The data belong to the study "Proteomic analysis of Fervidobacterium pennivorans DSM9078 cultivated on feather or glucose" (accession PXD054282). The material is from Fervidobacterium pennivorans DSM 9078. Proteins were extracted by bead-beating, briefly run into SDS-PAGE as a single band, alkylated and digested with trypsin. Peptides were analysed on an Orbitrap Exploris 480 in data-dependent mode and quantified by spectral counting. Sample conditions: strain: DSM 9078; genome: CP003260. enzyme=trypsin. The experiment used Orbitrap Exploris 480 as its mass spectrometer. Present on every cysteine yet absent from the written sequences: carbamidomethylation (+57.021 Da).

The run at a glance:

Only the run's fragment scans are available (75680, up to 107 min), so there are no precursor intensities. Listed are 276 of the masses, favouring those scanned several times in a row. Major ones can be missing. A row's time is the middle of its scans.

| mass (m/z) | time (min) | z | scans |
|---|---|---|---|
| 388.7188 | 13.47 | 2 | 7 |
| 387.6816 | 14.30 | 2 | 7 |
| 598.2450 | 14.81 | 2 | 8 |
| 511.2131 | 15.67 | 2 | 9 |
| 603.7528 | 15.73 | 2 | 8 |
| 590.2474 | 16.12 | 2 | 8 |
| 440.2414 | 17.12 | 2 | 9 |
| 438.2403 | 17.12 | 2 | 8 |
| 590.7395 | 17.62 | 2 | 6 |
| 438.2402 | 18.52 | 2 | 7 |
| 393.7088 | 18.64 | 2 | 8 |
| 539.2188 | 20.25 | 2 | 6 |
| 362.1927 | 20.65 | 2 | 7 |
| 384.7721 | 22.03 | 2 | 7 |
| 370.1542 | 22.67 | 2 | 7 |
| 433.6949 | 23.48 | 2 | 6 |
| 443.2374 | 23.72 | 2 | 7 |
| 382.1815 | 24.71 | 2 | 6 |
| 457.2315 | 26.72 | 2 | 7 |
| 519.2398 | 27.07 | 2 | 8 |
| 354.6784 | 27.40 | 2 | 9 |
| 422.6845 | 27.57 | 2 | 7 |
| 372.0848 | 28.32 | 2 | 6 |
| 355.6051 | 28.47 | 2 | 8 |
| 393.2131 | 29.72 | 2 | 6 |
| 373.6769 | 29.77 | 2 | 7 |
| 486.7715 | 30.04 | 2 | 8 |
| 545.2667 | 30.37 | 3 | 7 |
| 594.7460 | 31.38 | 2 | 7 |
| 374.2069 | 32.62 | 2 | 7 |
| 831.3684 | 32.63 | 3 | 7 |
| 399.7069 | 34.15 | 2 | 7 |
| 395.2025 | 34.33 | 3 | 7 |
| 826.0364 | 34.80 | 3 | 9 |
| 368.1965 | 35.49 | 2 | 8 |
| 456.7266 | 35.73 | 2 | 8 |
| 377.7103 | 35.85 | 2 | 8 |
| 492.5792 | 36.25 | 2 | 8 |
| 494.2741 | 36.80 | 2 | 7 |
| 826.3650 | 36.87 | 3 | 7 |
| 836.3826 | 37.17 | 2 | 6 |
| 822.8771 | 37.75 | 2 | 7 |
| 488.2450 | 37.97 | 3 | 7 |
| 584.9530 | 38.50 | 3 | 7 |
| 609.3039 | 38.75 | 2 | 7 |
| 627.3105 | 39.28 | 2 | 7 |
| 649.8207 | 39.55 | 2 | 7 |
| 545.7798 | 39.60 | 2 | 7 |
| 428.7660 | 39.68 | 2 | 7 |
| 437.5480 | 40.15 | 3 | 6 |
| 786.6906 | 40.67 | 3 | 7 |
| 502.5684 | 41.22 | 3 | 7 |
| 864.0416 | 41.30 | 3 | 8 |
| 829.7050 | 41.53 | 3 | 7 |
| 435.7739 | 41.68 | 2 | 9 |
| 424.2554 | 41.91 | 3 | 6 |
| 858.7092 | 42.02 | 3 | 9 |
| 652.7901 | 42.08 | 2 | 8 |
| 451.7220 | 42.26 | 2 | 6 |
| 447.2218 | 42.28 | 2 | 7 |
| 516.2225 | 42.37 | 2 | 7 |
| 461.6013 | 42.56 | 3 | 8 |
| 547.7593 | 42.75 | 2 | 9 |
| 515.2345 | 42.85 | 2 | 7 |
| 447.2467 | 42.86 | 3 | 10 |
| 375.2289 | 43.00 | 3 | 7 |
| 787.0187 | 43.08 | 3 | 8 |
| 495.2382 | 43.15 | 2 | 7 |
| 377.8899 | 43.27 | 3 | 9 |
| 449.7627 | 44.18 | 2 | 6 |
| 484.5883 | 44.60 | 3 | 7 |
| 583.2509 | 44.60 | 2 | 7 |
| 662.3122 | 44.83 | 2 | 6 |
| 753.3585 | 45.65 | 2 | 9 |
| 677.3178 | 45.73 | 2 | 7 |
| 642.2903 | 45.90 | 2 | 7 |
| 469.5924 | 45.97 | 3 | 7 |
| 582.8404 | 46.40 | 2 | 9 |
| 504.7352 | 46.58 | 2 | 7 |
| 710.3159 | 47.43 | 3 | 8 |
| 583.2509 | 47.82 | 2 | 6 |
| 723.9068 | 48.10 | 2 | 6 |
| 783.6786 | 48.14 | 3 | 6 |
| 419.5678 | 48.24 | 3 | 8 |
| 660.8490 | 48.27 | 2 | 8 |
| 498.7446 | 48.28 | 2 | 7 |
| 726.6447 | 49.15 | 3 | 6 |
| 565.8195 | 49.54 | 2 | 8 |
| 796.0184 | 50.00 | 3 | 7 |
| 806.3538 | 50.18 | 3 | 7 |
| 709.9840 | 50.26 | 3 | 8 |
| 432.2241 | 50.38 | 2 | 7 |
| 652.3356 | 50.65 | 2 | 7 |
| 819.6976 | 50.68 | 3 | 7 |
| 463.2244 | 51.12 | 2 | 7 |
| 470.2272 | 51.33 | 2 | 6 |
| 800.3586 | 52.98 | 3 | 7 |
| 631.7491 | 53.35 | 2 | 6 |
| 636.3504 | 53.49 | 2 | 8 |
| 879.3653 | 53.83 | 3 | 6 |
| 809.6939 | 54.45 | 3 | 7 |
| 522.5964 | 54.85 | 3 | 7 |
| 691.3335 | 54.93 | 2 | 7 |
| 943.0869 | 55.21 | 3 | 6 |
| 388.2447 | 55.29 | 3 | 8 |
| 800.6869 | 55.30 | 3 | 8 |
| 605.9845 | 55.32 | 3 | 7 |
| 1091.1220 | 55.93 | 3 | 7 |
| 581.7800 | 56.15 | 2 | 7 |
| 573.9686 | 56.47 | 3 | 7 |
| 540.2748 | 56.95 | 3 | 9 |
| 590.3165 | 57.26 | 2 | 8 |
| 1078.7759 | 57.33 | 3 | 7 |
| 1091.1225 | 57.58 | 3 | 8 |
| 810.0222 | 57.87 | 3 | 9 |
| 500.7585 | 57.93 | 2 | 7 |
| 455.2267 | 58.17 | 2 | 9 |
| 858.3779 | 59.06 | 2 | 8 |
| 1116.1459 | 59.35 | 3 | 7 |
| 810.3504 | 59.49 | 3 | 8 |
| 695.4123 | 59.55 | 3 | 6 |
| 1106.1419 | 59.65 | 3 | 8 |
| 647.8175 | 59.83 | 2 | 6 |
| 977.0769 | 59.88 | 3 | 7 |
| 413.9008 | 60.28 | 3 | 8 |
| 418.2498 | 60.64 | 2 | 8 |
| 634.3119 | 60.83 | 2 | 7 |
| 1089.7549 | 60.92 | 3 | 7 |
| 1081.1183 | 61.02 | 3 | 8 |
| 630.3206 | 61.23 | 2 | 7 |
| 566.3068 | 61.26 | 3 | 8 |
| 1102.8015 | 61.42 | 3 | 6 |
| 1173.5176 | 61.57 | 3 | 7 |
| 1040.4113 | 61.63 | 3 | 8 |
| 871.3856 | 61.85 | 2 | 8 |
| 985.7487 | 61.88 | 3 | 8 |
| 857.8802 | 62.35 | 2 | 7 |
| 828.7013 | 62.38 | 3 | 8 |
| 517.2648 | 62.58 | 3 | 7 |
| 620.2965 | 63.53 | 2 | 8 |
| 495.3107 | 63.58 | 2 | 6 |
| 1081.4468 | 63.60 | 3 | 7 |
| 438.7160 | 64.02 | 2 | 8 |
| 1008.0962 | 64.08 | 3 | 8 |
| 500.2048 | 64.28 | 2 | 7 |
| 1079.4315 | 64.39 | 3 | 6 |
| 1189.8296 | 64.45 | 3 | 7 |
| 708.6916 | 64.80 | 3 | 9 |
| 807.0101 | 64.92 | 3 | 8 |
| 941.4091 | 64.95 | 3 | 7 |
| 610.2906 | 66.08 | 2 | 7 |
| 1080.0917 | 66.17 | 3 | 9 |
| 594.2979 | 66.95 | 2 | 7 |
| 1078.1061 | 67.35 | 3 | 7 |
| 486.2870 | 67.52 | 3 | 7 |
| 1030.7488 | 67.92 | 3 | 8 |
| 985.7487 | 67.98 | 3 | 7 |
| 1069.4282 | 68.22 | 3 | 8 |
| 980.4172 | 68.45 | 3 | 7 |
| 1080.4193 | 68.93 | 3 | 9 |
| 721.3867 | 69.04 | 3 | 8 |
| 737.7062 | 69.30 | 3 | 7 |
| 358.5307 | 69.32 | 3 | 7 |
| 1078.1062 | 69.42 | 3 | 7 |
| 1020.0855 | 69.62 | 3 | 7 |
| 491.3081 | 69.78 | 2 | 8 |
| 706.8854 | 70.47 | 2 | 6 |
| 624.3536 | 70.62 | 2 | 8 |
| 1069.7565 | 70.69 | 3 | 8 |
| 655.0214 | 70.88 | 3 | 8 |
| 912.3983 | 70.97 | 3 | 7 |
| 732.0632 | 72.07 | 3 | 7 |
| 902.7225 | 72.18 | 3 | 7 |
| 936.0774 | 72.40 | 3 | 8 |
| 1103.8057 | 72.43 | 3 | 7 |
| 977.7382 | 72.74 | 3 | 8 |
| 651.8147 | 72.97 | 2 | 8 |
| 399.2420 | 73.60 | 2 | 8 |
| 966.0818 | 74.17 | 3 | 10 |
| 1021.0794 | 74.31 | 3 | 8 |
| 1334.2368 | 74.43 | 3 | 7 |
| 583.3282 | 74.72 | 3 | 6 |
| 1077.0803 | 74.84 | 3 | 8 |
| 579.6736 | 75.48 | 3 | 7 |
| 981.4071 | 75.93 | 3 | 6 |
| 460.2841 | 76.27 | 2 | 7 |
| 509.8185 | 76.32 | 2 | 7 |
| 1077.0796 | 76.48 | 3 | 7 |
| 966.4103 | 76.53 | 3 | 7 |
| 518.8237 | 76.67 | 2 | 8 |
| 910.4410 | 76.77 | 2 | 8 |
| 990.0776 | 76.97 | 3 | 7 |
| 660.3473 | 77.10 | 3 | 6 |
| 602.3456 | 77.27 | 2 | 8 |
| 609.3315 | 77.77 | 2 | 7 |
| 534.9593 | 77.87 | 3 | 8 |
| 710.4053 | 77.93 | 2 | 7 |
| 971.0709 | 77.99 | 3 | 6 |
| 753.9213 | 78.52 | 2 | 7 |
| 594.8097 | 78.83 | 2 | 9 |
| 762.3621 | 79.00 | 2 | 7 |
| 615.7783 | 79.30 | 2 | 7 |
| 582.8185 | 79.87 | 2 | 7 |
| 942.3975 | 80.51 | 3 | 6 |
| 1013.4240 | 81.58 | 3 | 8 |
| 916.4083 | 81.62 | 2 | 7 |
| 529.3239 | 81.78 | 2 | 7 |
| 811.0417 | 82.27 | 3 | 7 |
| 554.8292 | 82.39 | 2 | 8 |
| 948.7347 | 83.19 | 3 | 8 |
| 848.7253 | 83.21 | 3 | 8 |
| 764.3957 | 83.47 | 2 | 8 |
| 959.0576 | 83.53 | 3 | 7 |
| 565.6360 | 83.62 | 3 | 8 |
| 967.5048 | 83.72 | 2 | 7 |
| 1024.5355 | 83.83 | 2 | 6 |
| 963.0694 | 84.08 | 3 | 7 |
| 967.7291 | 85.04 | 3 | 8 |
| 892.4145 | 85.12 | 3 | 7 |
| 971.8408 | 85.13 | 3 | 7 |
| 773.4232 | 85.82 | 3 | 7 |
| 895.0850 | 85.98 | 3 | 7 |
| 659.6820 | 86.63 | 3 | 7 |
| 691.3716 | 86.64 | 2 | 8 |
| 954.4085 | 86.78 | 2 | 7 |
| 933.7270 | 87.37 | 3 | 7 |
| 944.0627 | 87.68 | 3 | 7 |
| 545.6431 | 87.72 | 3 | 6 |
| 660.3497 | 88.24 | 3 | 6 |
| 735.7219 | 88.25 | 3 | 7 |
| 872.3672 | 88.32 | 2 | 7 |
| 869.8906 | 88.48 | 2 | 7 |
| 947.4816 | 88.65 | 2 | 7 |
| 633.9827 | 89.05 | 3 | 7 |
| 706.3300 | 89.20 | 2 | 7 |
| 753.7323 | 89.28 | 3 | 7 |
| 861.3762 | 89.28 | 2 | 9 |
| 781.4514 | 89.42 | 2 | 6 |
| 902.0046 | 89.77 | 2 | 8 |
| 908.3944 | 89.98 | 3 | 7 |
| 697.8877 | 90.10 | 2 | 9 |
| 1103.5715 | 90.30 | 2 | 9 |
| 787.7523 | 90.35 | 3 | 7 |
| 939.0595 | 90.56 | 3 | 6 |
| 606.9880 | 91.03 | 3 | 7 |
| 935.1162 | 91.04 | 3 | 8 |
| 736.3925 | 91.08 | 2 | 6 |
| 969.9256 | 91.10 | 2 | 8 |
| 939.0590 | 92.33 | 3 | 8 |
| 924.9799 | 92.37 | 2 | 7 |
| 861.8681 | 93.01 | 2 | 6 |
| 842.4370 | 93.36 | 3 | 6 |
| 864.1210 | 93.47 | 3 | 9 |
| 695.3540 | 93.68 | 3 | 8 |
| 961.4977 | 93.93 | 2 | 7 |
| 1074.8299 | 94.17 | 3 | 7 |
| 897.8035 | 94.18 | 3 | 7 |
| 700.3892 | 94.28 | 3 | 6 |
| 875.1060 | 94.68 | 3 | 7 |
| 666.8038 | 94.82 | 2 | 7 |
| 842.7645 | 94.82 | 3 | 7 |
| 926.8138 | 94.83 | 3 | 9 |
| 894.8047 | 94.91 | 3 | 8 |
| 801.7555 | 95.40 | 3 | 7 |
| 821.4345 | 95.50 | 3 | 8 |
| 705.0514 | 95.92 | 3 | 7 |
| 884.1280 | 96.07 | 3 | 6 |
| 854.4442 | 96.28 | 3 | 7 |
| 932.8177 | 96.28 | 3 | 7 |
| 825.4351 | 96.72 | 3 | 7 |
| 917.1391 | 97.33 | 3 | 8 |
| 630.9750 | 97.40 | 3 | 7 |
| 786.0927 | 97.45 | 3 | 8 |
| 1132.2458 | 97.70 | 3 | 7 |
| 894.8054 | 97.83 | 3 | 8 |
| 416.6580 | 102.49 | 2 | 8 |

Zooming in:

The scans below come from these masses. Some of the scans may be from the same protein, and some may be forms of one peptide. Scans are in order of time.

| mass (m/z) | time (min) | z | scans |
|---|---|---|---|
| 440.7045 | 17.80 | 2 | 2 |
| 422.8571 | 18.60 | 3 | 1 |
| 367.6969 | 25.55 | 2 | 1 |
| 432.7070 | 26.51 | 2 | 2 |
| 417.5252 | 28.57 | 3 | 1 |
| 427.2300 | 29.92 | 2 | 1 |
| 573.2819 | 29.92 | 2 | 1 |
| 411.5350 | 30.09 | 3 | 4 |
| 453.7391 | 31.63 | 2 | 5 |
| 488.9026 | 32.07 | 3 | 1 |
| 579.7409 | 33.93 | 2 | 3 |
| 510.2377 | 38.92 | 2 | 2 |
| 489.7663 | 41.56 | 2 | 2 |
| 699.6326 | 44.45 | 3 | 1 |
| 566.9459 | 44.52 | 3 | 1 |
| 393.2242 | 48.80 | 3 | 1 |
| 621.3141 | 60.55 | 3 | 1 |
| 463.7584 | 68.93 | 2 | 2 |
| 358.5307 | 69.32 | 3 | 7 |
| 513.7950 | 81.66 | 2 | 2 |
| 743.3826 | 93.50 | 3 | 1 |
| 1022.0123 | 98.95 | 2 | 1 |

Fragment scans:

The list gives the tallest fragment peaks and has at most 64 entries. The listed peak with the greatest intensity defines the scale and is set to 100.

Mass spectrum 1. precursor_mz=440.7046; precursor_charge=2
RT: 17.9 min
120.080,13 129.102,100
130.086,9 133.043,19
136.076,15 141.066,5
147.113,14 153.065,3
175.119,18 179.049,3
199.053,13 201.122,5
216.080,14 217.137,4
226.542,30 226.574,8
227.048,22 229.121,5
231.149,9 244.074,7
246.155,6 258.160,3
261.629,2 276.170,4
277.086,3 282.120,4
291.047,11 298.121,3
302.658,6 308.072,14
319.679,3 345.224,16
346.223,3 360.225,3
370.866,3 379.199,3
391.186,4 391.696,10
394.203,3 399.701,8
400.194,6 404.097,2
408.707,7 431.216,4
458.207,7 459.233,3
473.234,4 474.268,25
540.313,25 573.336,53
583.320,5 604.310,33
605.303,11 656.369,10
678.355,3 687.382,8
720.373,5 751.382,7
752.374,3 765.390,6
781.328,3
Possible peptides: {"CM[Oxidation]VEVAR": "99%"}
Labelled peaks:
y5	573.34
y4	474.27
a1	133.04
y1	175.12
y3	345.22
b2	308.07
y6-CH4SO	656.37
precursor-CH4SO^2+	408.71
b2-CH4SO	244.07
y2	246.16
y6	720.37
y4-NH3^2+	229.12

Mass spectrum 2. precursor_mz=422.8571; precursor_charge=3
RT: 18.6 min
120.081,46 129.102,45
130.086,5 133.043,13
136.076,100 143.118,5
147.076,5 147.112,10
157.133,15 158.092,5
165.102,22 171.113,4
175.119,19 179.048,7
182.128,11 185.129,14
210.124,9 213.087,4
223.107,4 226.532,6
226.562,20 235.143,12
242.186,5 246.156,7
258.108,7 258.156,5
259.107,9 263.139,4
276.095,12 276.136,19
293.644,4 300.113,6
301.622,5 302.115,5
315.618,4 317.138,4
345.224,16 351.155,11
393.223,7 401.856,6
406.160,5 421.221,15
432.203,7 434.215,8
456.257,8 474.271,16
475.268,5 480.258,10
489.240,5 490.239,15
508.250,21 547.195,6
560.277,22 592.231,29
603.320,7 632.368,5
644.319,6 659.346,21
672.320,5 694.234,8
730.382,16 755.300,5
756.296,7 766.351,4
Compared with scan 1, the neutral mass is about 386.15 Da heavier. Shared peaks include scan 1's y1, y2, y3 and y4. Moved by the same mass: scan 1's b2 to 694.23 (b5 here).
Possible peptides: {"DDRCM[Oxidation]VEVAR": "90%"}
Labelled peaks:
y1	175.12
y3	345.22
y4	474.27
imm C(cam)	133.04
b5	694.23
y4-H2O	456.26
y2	246.16
b4	547.20
y1-NH3	158.09

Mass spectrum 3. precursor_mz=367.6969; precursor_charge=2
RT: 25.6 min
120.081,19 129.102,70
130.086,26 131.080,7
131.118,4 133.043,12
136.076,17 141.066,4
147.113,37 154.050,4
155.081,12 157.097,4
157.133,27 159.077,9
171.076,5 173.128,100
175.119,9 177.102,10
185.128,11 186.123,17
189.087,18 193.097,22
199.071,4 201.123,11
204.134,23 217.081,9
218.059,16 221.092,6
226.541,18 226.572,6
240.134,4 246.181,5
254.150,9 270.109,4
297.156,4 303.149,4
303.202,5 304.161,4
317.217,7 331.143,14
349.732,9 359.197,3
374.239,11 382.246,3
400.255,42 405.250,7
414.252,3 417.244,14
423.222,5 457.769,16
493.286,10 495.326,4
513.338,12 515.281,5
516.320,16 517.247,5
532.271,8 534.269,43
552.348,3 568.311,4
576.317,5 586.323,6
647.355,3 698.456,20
Possible peptides: {"SLCGLGK": "99%"}
Labelled peaks:
a2	173.13
y1-H2O	129.10
y5	534.27
y1	147.11
y1-NH3	130.09
y2	204.13
y2-H2O	186.12
internal LCG	331.14
imm C(cam)	133.04
b2	201.12
y4	374.24
y3	317.22
y5-NH3	517.25
y6	647.36

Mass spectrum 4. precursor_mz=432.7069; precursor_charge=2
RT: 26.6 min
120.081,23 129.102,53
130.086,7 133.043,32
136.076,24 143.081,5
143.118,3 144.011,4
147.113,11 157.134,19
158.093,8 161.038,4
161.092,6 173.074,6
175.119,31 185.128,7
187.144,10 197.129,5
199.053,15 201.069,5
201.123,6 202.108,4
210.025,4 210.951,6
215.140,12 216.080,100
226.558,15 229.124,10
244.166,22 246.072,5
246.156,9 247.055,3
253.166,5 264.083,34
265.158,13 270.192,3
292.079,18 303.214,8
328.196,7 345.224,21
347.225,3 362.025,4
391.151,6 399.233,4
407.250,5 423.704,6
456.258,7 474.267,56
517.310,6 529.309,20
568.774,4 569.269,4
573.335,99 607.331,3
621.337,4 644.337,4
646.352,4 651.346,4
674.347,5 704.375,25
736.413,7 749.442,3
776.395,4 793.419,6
Compared with scan 1, this peptide measures about 16.00 Da lighter. Recurring here: scan 1's y1, y2, y3, y4 and y5. Shifted by that mass: that scan's b2 to 292.08, y6 to 704.38.
Possible peptides: {"CMVEVAR": "99%"}
Labelled peaks:
y5	573.34
y4	474.27
a2	264.08
a1	133.04
y1	175.12
y6	704.38
y3	345.22
b2	292.08
y4-NH3^2+	229.12
y2	246.16
y1-NH3	158.09
y3-NH3	328.20
y4-H2O	456.26
precursor-H2O^2+	423.70

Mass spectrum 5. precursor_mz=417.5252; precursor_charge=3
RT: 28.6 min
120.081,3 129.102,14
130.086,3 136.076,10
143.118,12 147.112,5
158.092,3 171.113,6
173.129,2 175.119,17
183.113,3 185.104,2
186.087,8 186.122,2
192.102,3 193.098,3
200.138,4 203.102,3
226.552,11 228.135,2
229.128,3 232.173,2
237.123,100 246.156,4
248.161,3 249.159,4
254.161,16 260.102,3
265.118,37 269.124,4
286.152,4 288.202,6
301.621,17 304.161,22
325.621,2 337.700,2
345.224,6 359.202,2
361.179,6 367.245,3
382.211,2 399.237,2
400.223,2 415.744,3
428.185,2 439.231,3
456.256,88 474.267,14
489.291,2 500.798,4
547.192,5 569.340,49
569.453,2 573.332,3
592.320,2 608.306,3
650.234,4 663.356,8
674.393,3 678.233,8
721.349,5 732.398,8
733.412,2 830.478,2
Relative to scan 2, the neutral mass is about 16.00 Da lighter. Shared peaks include that scan's b4, y1, y2, y3 and y4. Moved by the same mass: scan 2's b5 to 678.23.
Possible peptides: {"DDRCMVEVAR": "99%"}
Labelled peaks:
y4-H2O	456.26
y1	175.12
y4	474.27
b5	678.23
y3	345.22
b4	547.19
a5	650.23
y2	246.16
y1-NH3	158.09
y2-NH3	229.13
y5	573.33

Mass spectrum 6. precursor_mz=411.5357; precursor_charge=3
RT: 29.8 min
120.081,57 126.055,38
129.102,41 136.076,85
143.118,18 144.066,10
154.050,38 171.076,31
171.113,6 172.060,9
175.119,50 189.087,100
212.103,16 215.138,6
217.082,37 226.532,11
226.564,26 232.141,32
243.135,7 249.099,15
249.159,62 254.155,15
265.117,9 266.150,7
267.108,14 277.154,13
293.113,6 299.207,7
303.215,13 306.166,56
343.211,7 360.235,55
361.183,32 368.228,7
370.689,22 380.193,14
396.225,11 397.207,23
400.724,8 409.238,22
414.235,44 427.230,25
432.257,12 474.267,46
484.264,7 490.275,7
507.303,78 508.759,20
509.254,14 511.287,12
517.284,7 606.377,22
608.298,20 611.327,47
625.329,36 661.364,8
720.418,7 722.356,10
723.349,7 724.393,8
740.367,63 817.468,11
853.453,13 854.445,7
Possible peptides: {"SEYIEHIEGR": "99%"}
Labelled peaks:
a2	189.09
imm Y	136.08
y6	740.37
internal YI-CO	249.16
y5^2+	306.17
y1	175.12
y5	611.33
y4	474.27
b2	217.08
y2	232.14
y3	361.18
y7^2+	427.23
y6^2+	370.69
y8^2+	508.76
internal EH-H2O	249.10
internal EH	267.11
internal IEH	380.19
y7	853.45
internal YI	277.15
y6-H2O	722.36
internal EY-CO	265.12
y6-NH3	723.35
internal IE	243.14
internal EY	293.11
internal IE-CO	215.14
Looks chimeric with: KGLDPNVFGKR, 3+, precursor 410.90. Ions: b3 299.21, y2 303.22, y3 360.24, b4 414.24, y4 507.30, b5 511.29, y5 606.38, b6 625.33, y6 720.42, y7 817.47

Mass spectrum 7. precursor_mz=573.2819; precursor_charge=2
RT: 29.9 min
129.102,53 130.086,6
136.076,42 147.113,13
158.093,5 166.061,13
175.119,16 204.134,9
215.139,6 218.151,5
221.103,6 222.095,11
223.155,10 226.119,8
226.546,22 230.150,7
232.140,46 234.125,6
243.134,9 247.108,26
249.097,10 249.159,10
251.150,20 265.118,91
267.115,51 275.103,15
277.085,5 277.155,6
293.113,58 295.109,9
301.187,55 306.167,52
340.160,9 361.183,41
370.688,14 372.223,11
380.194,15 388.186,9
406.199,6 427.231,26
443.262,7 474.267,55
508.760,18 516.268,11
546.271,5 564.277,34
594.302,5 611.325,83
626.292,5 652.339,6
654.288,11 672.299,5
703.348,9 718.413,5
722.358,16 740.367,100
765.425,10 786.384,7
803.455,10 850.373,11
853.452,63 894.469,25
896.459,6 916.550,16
Compared with scan 6, the neutral mass is about 87.04 Da lighter. Shared peaks include scan 6's y4, y5, y5^2+, y6, y6^2+, y7, y7^2+ and y8^2+.
Possible peptides: {"EYIEHIEGR": "99%"}
Labelled peaks:
y6	740.37
a2	265.12
y5	611.33
y7	853.45
b2	293.11
y4	474.27
y5^2+	306.17
y2	232.14
imm Y	136.08
y3	361.18
precursor-H2O^2+	564.28
y7^2+	427.23
internal HI	251.15
y8^2+	508.76
y6-H2O	722.36
y1	175.12
internal IEH	380.19
b2-H2O	275.10
y6^2+	370.69
b5-H2O	654.29
internal YI-CO	249.16
internal HI-CO	223.16
internal IE	243.13
b3-H2O	388.19
internal YI	277.16
internal IE-CO	215.14
b3	406.20
y1-NH3	158.09
y5-NH3	594.30
b5	672.30

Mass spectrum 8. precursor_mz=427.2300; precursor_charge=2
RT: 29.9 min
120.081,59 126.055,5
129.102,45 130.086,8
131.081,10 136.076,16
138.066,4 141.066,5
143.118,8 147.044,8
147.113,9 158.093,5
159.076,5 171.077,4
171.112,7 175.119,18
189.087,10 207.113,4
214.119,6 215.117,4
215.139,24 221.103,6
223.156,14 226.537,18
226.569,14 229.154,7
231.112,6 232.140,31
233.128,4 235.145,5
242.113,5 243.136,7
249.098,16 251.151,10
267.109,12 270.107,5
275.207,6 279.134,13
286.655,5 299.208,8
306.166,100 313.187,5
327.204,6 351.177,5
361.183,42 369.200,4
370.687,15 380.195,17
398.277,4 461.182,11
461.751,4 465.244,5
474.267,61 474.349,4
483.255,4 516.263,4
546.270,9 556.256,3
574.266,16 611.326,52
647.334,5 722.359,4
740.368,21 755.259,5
Compared with scan 7, the neutral mass is about 292.10 Da lighter. The peaks in common include scan 7's y1, y2, y3, y4, y5, y5^2+, y6 and y6^2+. Shifted by that mass: scan 7's b5 to 380.20 (b3 here).
Possible peptides: {"IEHIEGR": "99%"}
Labelled peaks:
y5^2+	306.17
y4	474.27
y5	611.33
y3	361.18
y2	232.14
a2	215.14
y6	740.37
y1	175.12
b3	380.20
internal EH-H2O	249.10
y6^2+	370.69
internal HI-CO	223.16
internal EH	267.11
internal HI	251.15
b2	243.14
y1-NH3	158.09
y6-H2O	722.36
y2-NH3	215.12

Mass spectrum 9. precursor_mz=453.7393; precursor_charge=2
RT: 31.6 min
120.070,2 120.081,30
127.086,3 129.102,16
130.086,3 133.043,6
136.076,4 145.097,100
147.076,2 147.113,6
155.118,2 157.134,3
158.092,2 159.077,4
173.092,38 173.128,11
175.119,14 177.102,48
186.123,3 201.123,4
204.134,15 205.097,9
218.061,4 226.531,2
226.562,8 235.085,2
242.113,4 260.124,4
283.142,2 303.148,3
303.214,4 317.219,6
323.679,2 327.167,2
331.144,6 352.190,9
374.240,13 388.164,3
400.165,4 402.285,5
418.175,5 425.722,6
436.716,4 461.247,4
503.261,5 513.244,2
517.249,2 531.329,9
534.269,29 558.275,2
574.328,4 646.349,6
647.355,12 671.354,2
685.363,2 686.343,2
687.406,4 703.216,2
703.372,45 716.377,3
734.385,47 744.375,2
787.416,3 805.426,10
Compared with scan 3, the neutral mass is about 172.08 Da heavier. Recurring here: scan 3's y1, y2, y3, y4, y5 and y6.
Possible peptides: {"TASLCGLGK": "99%"}
Labelled peaks:
a2	145.10
y7	734.39
b2	173.09
y5	534.27
y1-H2O	129.10
y2	204.13
y4	374.24
y6	647.36
internal SL-CO	173.13
y8	805.43
internal LCG	331.14
imm C(cam)	133.04
y1	147.11
y3	317.22
internal SLCG	418.18
internal CG	218.06
internal SL	201.12
b3-H2O	242.11
b3	260.12
internal AS	159.08
y1-NH3	130.09
y2-H2O	186.12
internal CGLG	388.16
y7-H2O	716.38
y8-H2O	787.42
y5-NH3	517.25

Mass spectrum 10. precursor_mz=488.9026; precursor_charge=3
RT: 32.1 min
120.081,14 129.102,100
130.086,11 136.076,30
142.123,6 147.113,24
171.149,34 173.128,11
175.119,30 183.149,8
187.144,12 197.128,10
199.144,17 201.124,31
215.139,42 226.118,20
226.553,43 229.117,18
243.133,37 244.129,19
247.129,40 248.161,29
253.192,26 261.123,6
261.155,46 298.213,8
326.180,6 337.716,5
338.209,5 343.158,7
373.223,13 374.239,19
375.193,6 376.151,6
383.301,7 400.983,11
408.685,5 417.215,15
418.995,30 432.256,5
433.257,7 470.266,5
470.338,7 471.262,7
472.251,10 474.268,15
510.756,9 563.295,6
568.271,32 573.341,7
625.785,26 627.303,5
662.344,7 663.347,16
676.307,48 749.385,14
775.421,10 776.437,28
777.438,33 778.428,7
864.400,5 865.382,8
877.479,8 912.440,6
Relative to scan 5, the neutral mass is about 214.13 Da heavier. The peaks in common include scan 5's y1, y4 and y5.
Possible peptides: {"ITDDRCMVEVAR": "99%"}
Labelled peaks:
y11^2+	676.31
b2	215.14
y9^2+	568.27
y1	175.12
y10^2+	625.79
y4	474.27
a2	187.14
b2-H2O	197.13
y8^2+	510.76
y5	573.34
y7	864.40

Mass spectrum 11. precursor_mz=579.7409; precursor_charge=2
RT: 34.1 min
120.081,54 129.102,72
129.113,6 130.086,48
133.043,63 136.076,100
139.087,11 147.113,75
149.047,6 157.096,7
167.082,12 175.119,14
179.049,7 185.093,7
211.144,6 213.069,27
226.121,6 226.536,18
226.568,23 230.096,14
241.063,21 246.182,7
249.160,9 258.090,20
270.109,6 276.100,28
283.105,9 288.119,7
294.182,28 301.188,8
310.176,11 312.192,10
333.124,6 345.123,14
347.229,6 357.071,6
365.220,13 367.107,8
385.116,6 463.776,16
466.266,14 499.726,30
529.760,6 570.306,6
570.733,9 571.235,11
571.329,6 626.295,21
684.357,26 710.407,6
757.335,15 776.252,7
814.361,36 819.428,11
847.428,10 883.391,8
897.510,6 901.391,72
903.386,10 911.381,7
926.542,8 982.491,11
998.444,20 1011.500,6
Possible peptides: {"CPSGMCTAFK": "99%"}
Labelled peaks:
y1	147.11
y8	901.39
y1-H2O	129.10
a1	133.04
imm F	120.08
y1-NH3	130.09
y7	814.36
y9^2+	499.73
internal SGM	276.10
y2	294.18
y5	626.30
y9	998.44
b2	258.09
y6	757.34
y4	466.27
b3	345.12
a2	230.10
y3	365.22
internal PS-H2O	167.08
precursor-H2O^2+ isotope	571.24
precursor-H2O^2+	570.73
internal PS	185.09
b7-H2O	776.25
internal PS-CO	157.10
internal CTA	333.12

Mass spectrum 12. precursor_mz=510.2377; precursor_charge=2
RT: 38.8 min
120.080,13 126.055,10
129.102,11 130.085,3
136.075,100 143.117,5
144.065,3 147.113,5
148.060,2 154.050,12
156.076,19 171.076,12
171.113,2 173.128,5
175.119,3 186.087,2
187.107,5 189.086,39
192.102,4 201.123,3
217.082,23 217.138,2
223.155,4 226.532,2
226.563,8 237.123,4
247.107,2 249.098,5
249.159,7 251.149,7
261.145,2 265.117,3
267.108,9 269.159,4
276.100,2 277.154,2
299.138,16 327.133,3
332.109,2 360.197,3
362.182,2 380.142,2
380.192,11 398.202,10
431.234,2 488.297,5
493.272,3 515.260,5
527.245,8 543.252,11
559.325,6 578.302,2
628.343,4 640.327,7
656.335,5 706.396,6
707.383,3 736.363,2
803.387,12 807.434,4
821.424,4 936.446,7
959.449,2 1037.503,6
Relative to scan 6, this peptide measures about 213.12 Da lighter. The peaks in common include that scan's b2. Shifted by that mass: scan 6's y3 to 148.06 (y1 here), y4 to 261.15 (y2 here), y5 to 398.20 (y3 here), y6 to 527.25 (y4 here), y7 to 640.33 (y5 here).
Possible peptides: {"SEYIEHIE": "99%"}
Labelled peaks:
imm Y	136.08
a2	189.09
b2	217.08
y6	803.39
y3-H2O	380.19
internal YIEH	543.25
y3	398.20
internal EH	267.11
y4	527.25
internal HI	251.15
internal YI-CO	249.16
y5	640.33
internal EH-H2O	249.10
internal HI-CO	223.16
internal YI	277.15
b3	380.14
y2	261.15
y1	148.06

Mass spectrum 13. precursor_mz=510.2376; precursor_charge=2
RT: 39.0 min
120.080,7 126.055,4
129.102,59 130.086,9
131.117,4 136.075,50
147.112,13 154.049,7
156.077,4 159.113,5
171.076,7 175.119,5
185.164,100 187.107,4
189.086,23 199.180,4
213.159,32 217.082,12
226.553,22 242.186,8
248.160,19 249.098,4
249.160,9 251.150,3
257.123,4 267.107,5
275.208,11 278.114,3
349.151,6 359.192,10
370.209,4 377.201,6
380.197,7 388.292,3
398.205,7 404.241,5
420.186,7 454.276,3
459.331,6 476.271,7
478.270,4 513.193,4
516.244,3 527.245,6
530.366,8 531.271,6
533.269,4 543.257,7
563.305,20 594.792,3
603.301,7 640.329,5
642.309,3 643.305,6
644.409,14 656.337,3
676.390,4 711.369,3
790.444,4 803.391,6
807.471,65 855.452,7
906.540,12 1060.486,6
The same precursor as scan 12 and at about the same time. Recurring here: scan 12's b2, y3, y4, y5 and y6.
Possible peptides: {"SEYIEHIE": "65%"}
Labelled peaks:
imm Y	136.08
a2	189.09
b2	217.08
y3-H2O	380.20
y3	398.21
y4	527.25
y6	803.39
y5	640.33

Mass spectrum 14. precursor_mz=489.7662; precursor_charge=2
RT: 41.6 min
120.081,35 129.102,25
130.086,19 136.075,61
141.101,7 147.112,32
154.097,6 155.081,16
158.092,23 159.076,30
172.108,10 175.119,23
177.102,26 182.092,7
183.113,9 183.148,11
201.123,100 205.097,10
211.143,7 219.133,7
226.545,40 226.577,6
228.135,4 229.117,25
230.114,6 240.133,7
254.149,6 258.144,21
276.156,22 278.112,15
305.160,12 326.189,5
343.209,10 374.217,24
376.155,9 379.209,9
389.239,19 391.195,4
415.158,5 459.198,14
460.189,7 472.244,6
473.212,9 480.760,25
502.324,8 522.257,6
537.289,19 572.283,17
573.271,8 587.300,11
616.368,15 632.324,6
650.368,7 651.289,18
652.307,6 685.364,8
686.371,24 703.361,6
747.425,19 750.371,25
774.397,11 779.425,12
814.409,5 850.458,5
Possible peptides: {"QAYNILEK": "99%"}
Labelled peaks:
imm Y	136.08
y1	147.11
precursor-H2O^2+	480.76
y1-H2O	129.10
y2	276.16
y2-H2O	258.14
y1-NH3	130.09
y3	389.24
b5-H2O	572.28
y5	616.37
b4-H2O	459.20
y6	779.43
a2	172.11
b5-NH3	573.27
b6-H2O	685.36
y4	502.32
b2-H2O	182.09
b4-NH3	460.19
b7-H2O	814.41
y7	850.46
internal YNI	391.20

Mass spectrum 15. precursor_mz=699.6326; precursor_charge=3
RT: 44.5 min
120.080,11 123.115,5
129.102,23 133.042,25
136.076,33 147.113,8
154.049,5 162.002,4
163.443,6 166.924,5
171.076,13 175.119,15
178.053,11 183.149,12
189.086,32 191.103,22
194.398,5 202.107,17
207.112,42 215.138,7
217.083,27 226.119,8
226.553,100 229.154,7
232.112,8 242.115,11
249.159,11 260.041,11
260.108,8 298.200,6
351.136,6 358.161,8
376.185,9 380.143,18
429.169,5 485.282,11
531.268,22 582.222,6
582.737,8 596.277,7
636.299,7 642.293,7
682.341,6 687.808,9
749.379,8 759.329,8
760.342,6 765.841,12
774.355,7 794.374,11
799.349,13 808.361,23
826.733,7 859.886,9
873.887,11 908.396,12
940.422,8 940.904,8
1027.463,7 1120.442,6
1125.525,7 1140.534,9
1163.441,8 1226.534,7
Possible peptides: {"SEYIEHIEGRCPSGMCTA": "90%"}
Labelled peaks:
imm Y	136.08
a2	189.09
b2	217.08
imm C(cam)	133.04
b14^2+	808.36
y2	191.10
b3	380.14
b14-H2O^2+	799.35
internal PSG	242.12
b15^2+	873.89
b11^2+	687.81
b6	759.33
y16^2+	940.90
y3	351.14

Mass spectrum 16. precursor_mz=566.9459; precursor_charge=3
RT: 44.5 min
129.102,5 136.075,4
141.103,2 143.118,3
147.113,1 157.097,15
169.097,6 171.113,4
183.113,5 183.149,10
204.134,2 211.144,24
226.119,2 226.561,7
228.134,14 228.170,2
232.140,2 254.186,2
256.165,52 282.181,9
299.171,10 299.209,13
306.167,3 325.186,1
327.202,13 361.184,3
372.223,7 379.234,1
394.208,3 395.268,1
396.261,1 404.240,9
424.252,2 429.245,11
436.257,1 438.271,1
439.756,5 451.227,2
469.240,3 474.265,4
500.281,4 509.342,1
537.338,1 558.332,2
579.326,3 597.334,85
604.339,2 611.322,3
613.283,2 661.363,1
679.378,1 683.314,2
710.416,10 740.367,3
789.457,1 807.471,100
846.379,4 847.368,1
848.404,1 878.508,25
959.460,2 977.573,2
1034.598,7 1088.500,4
Relative to scan 6, the neutral mass is about 466.23 Da heavier. Recurring here: that scan's y2, y3, y4, y5, y5^2+ and y6. Moved by the same mass: that scan's b2 to 683.31 (b5 here).
Possible peptides: {"YFRSEYIEHIEGR": "90%"}
Labelled peaks:
y4	474.27
imm Y	136.08
b6	846.38
b8	1088.50
y5	611.32
y3	361.18
y6	740.37
y5^2+	306.17
y2	232.14
b5	683.31
b7	959.46
b9^2+	613.28
Looks chimeric with: VGVAPLPAGPAGK, 2+, precursor 567.34. Ions: y1 147.11, b2 157.10, y2 204.13, b3 256.17, b4 327.20, y4 372.22, b5 424.25, y5 429.25, y6 500.28, b6 537.34, y7 597.33, y8 710.42, y9 807.47, y10 878.51, y11 977.57, y12 1034.60

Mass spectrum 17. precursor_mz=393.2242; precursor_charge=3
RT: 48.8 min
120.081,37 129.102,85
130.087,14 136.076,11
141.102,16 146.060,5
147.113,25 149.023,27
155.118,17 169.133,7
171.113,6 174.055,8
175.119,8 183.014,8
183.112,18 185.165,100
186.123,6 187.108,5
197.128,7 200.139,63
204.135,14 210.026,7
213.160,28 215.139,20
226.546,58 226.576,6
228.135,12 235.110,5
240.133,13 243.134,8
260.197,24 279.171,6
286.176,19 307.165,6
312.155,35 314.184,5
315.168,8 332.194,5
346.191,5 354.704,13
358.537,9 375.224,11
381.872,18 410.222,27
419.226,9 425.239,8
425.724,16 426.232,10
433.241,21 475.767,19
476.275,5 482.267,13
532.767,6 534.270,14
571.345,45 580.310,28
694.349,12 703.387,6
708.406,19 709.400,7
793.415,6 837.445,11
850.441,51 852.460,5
Possible peptides: {"NILEKFTQGK": "99%"}
Labelled peaks:
y1-H2O	129.10
a2	200.14
imm F	120.08
y5	580.31
y7-H2O^2+	410.22
y1	147.11
y4	433.24
y8^2+	475.77
y6	708.41
y1-NH3	130.09
y2	204.14
y6^2+	354.70
b2	228.14
y7	837.45
y7^2+	419.23
y3-NH3	315.17
y2-H2O	186.12
y2-NH3	187.11
y3	332.19
y3-H2O	314.18
y6-NH3^2+	346.19

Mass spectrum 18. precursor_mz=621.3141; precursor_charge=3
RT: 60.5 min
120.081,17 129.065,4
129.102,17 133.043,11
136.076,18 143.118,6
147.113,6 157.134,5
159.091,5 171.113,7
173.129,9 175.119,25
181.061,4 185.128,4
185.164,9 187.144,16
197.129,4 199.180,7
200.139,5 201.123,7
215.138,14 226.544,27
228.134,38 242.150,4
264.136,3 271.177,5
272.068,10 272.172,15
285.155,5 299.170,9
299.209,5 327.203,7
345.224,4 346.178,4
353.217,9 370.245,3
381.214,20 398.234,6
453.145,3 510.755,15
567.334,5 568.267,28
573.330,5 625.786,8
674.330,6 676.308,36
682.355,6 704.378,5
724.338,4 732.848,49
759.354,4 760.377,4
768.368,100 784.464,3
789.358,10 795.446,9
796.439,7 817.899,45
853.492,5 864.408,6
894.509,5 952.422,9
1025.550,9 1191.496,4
Relative to scan 10, the neutral mass is about 397.23 Da heavier. The peaks in common include scan 10's y1, y5, y7, y8^2+, y9^2+, y10^2+ and y11^2+.
Possible peptides: {"GGIVAITDDRCMVEVAR": "99%"}
Labelled peaks:
y13^2+	768.37
y12^2+	732.85
y14^2+	817.90
b3	228.13
y11^2+	676.31
y9^2+	568.27
y1	175.12
internal IT-CO	187.14
y8^2+	510.76
internal IT	215.14
imm C(cam)	133.04
y10^2+	625.79
b4	327.20
internal GI	171.11
y7	864.41
internal GI-CO	143.12
b5	398.23
a4	299.21
a3	200.14
y6	704.38
internal AI-CO	157.13
y5	573.33
y3	345.22
internal AI	185.13
internal IT-H2O	197.13
y12-NH3^2+	724.34
b14^2+	759.35
a5	370.25

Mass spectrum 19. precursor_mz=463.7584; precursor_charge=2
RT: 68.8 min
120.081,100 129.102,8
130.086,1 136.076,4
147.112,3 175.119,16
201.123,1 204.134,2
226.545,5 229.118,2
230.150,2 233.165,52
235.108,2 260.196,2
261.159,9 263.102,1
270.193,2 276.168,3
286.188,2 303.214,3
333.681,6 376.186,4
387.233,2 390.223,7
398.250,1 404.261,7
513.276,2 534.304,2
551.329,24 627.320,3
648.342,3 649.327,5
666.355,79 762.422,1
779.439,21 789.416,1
Possible peptides: {"FLDFTKR": "99%"}
Labelled peaks:
imm F	120.08
y5	666.36
a2	233.17
y4	551.33
y6	779.44
y1	175.12
b2	261.16
y6^2+	390.22
y3	404.26
y5^2+	333.68
y5-NH3	649.33
b3	376.19
y4^2+	276.17
y2	303.21
y5-H2O	648.34
internal TK	230.15
internal DF-CO	235.11
y2-NH3	286.19
internal LD	229.12
y4-NH3	534.30
y3-NH3	387.23
internal LD-CO	201.12
internal DF	263.10

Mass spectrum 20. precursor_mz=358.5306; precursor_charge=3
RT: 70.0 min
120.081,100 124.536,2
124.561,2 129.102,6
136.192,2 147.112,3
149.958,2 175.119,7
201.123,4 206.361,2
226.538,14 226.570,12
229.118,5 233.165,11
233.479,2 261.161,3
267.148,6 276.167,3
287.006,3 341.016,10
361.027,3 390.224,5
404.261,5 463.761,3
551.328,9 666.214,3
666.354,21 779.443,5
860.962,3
Compared with scan 19, the neutral mass is about 147.07 Da heavier. Recurring here: scan 19's y1, y3, y4, y4^2+, y5, y6 and y6^2+.
Possible peptides: {"FFLDFTKR": "99%"}
Labelled peaks:
imm F	120.08
y5	666.35
internal FL-CO	233.17
y4	551.33
y1	175.12
a2	267.15
internal LD	229.12
y3	404.26
y6	779.44
y6^2+	390.22
internal LD-CO	201.12
internal FL	261.16
y7^2+	463.76
y4^2+	276.17

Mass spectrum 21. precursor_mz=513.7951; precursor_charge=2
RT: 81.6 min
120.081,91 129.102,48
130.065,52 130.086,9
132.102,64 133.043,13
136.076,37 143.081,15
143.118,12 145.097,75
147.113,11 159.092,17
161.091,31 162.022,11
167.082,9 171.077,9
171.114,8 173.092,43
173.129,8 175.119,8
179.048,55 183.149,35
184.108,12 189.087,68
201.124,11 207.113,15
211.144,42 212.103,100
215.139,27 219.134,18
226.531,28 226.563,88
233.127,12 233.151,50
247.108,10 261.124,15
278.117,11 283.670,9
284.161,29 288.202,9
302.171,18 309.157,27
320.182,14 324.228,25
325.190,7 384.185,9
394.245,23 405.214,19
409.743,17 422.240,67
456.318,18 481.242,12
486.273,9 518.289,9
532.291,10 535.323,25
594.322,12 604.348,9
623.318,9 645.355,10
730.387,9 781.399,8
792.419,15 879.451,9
Possible peptides: {"TAPNPIISTL": "99%"}
Labelled peaks:
a2	145.10
internal PNPI	422.24
y1	132.10
y2	233.15
b2	173.09
y2-H2O	215.14
internal PNP	309.16
internal PNPII	535.32
internal PII	324.23
y3-H2O	302.17
y3	320.18
b6	594.32
b5	481.24
b4	384.19
internal NPI	325.19

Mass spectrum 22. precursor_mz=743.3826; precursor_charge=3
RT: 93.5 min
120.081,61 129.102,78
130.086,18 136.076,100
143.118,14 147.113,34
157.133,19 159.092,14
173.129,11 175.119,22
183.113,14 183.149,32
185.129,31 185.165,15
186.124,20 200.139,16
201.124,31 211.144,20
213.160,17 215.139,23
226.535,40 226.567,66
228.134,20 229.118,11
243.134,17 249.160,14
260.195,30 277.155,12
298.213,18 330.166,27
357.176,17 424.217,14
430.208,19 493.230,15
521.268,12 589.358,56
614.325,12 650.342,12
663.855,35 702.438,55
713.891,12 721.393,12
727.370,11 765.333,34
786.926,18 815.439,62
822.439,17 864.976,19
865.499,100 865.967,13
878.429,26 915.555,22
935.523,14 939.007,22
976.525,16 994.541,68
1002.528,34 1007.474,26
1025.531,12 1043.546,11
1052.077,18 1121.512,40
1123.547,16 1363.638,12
Possible peptides: {"GKATYEDLENLEYLSEIIK": "99%"}
Labelled peaks:
imm Y	136.08
y7	865.50
y1-H2O	129.10
y8	994.54
b3-H2O^2+	120.08
y5	589.36
y6	702.44
b10	1121.51
b7	765.33
y1	147.11
internal LS	201.12
y2	260.20
internal LSE	330.17
b8	878.43
b9	1007.47
internal LE-CO	215.14
b2	186.12
internal NL	228.13
y1-NH3	130.09
internal LE	243.13
internal LEN	357.18
internal KA	200.14
y8-H2O	976.53
internal EYLS	493.23
internal LS-H2O	183.11
internal YL-CO	249.16
internal YL	277.16
b12	1363.64
b5	521.27
internal DL	229.12
internal LS-CO	173.13

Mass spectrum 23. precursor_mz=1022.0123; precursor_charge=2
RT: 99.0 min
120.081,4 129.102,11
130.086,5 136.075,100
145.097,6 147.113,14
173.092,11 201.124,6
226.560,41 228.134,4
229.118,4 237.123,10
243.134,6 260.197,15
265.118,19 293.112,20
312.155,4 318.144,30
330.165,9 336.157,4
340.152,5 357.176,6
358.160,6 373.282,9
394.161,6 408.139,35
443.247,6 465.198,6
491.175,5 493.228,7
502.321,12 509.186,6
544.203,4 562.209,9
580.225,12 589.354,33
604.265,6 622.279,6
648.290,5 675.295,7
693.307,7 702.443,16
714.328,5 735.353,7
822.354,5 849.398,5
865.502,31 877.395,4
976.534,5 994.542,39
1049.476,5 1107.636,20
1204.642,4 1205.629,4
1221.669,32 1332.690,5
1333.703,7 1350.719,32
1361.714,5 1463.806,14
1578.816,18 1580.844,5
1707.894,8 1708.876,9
Against scan 22, the neutral mass is about 185.12 Da lighter. Shared peaks include that scan's y1, y2, y5, y6, y7 and y8. Moved by the same mass: scan 22's b5 to 336.16 (b3 here), b7 to 580.23 (b5 here), b8 to 693.31 (b6 here), b9 to 822.35 (b7 here).
Possible peptides: {"ATYEDLENLEYLSEIIK": "99%"}
Labelled peaks:
imm Y	136.08
y8	994.54
internal YED	408.14
y5	589.35
y10	1221.67
y11	1350.72
y7	865.50
b3-H2O	318.14
y9	1107.64
internal YE	293.11
internal TY	265.12
y13	1578.82
y6	702.44
y2	260.20
y1	147.11
y12	1463.81
b5	580.23
y4	502.32
y1-H2O	129.10
b2	173.09
internal TY-CO	237.12
y3	373.28
b5-H2O	562.21
internal LSE	330.17
b6-H2O	675.30
b6	693.31
internal EYLS	493.23
y11-NH3	1333.70
internal TYED	509.19
b4	465.20
internal LS	201.12
internal EDL	358.16
internal TYE	394.16
a2	145.10
internal LEN	357.18
internal LSEI	443.25
internal LE	243.13
b9	1049.48
y11-H2O	1332.69
b7	822.35
y8-H2O	976.53
y1-NH3	130.09
internal EDL-H2O	340.15
y10-NH3	1204.64
b3	336.16
internal DL	229.12
internal LSE-H2O	312.16
internal NL	228.13

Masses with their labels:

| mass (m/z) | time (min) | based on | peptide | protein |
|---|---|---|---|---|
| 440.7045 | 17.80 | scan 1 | CM[Oxidation]VEVAR | NADH:ubiquinone oxidoreductase, NADH-binding (51 kD) subunit (H9UBT2) |
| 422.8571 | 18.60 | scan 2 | DDRCM[Oxidation]VEVAR | NADH:ubiquinone oxidoreductase, NADH-binding (51 kD) subunit (H9UBT2) |
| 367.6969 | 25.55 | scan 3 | SLCGLGK | NADH:ubiquinone oxidoreductase, NADH-binding (51 kD) subunit (H9UBT2) |
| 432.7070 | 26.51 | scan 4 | CMVEVAR | NADH:ubiquinone oxidoreductase, NADH-binding (51 kD) subunit (H9UBT2) |
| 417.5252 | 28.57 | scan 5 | DDRCMVEVAR | NADH:ubiquinone oxidoreductase, NADH-binding (51 kD) subunit (H9UBT2) |
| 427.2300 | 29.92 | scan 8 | IEHIEGR | NADH:ubiquinone oxidoreductase, NADH-binding (51 kD) subunit (H9UBT2) |
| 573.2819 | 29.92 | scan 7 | EYIEHIEGR | NADH:ubiquinone oxidoreductase, NADH-binding (51 kD) subunit (H9UBT2) |
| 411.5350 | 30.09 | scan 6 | SEYIEHIEGR | NADH:ubiquinone oxidoreductase, NADH-binding (51 kD) subunit (H9UBT2) |
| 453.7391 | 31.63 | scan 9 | TASLCGLGK | NADH:ubiquinone oxidoreductase, NADH-binding (51 kD) subunit (H9UBT2) |
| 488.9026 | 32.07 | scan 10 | ITDDRCMVEVAR | NADH:ubiquinone oxidoreductase, NADH-binding (51 kD) subunit (H9UBT2) |
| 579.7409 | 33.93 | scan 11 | CPSGMCTAFK | NADH:ubiquinone oxidoreductase, NADH-binding (51 kD) subunit (H9UBT2) |
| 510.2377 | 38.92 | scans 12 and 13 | SEYIEHIE | NADH:ubiquinone oxidoreductase, NADH-binding (51 kD) subunit (H9UBT2) |
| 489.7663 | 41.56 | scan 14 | QAYNILEK | NADH:ubiquinone oxidoreductase, NADH-binding (51 kD) subunit (H9UBT2) |
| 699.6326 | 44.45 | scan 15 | SEYIEHIEGRCPSGMCTA | NADH:ubiquinone oxidoreductase, NADH-binding (51 kD) subunit (H9UBT2) |
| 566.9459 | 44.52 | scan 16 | YFRSEYIEHIEGR | NADH:ubiquinone oxidoreductase, NADH-binding (51 kD) subunit (H9UBT2) |
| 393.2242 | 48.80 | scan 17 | NILEKFTQGK | NADH:ubiquinone oxidoreductase, NADH-binding (51 kD) subunit (H9UBT2) |
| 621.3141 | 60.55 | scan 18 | GGIVAITDDRCMVEVAR | NADH:ubiquinone oxidoreductase, NADH-binding (51 kD) subunit (H9UBT2) |
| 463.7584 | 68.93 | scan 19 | FLDFTKR | NADH:ubiquinone oxidoreductase, NADH-binding (51 kD) subunit (H9UBT2) |
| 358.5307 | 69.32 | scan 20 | FFLDFTKR | NADH:ubiquinone oxidoreductase, NADH-binding (51 kD) subunit (H9UBT2) |
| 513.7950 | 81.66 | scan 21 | TAPNPIISTL | NADH:ubiquinone oxidoreductase, NADH-binding (51 kD) subunit (H9UBT2) |
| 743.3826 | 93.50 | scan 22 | GKATYEDLENLEYLSEIIK | NADH:ubiquinone oxidoreductase, NADH-binding (51 kD) subunit (H9UBT2) |
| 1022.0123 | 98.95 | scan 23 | ATYEDLENLEYLSEIIK | NADH:ubiquinone oxidoreductase, NADH-binding (51 kD) subunit (H9UBT2) |

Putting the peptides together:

- Scans 1, 2, 3, 4, 5, 6, 7, 8, 9, 10, 11, 12, 14, 15, 16, 17, 18, 19, 20, 21, 22 and 23: 20 peptides of NADH:ubiquinone oxidoreductase, NADH-binding (51 kD) subunit (Ferpe_0861, H9UBT2). These scans cover residues 465-489, 504-552 and 554-576 of its 634 residues. Scan 13 may belong here too.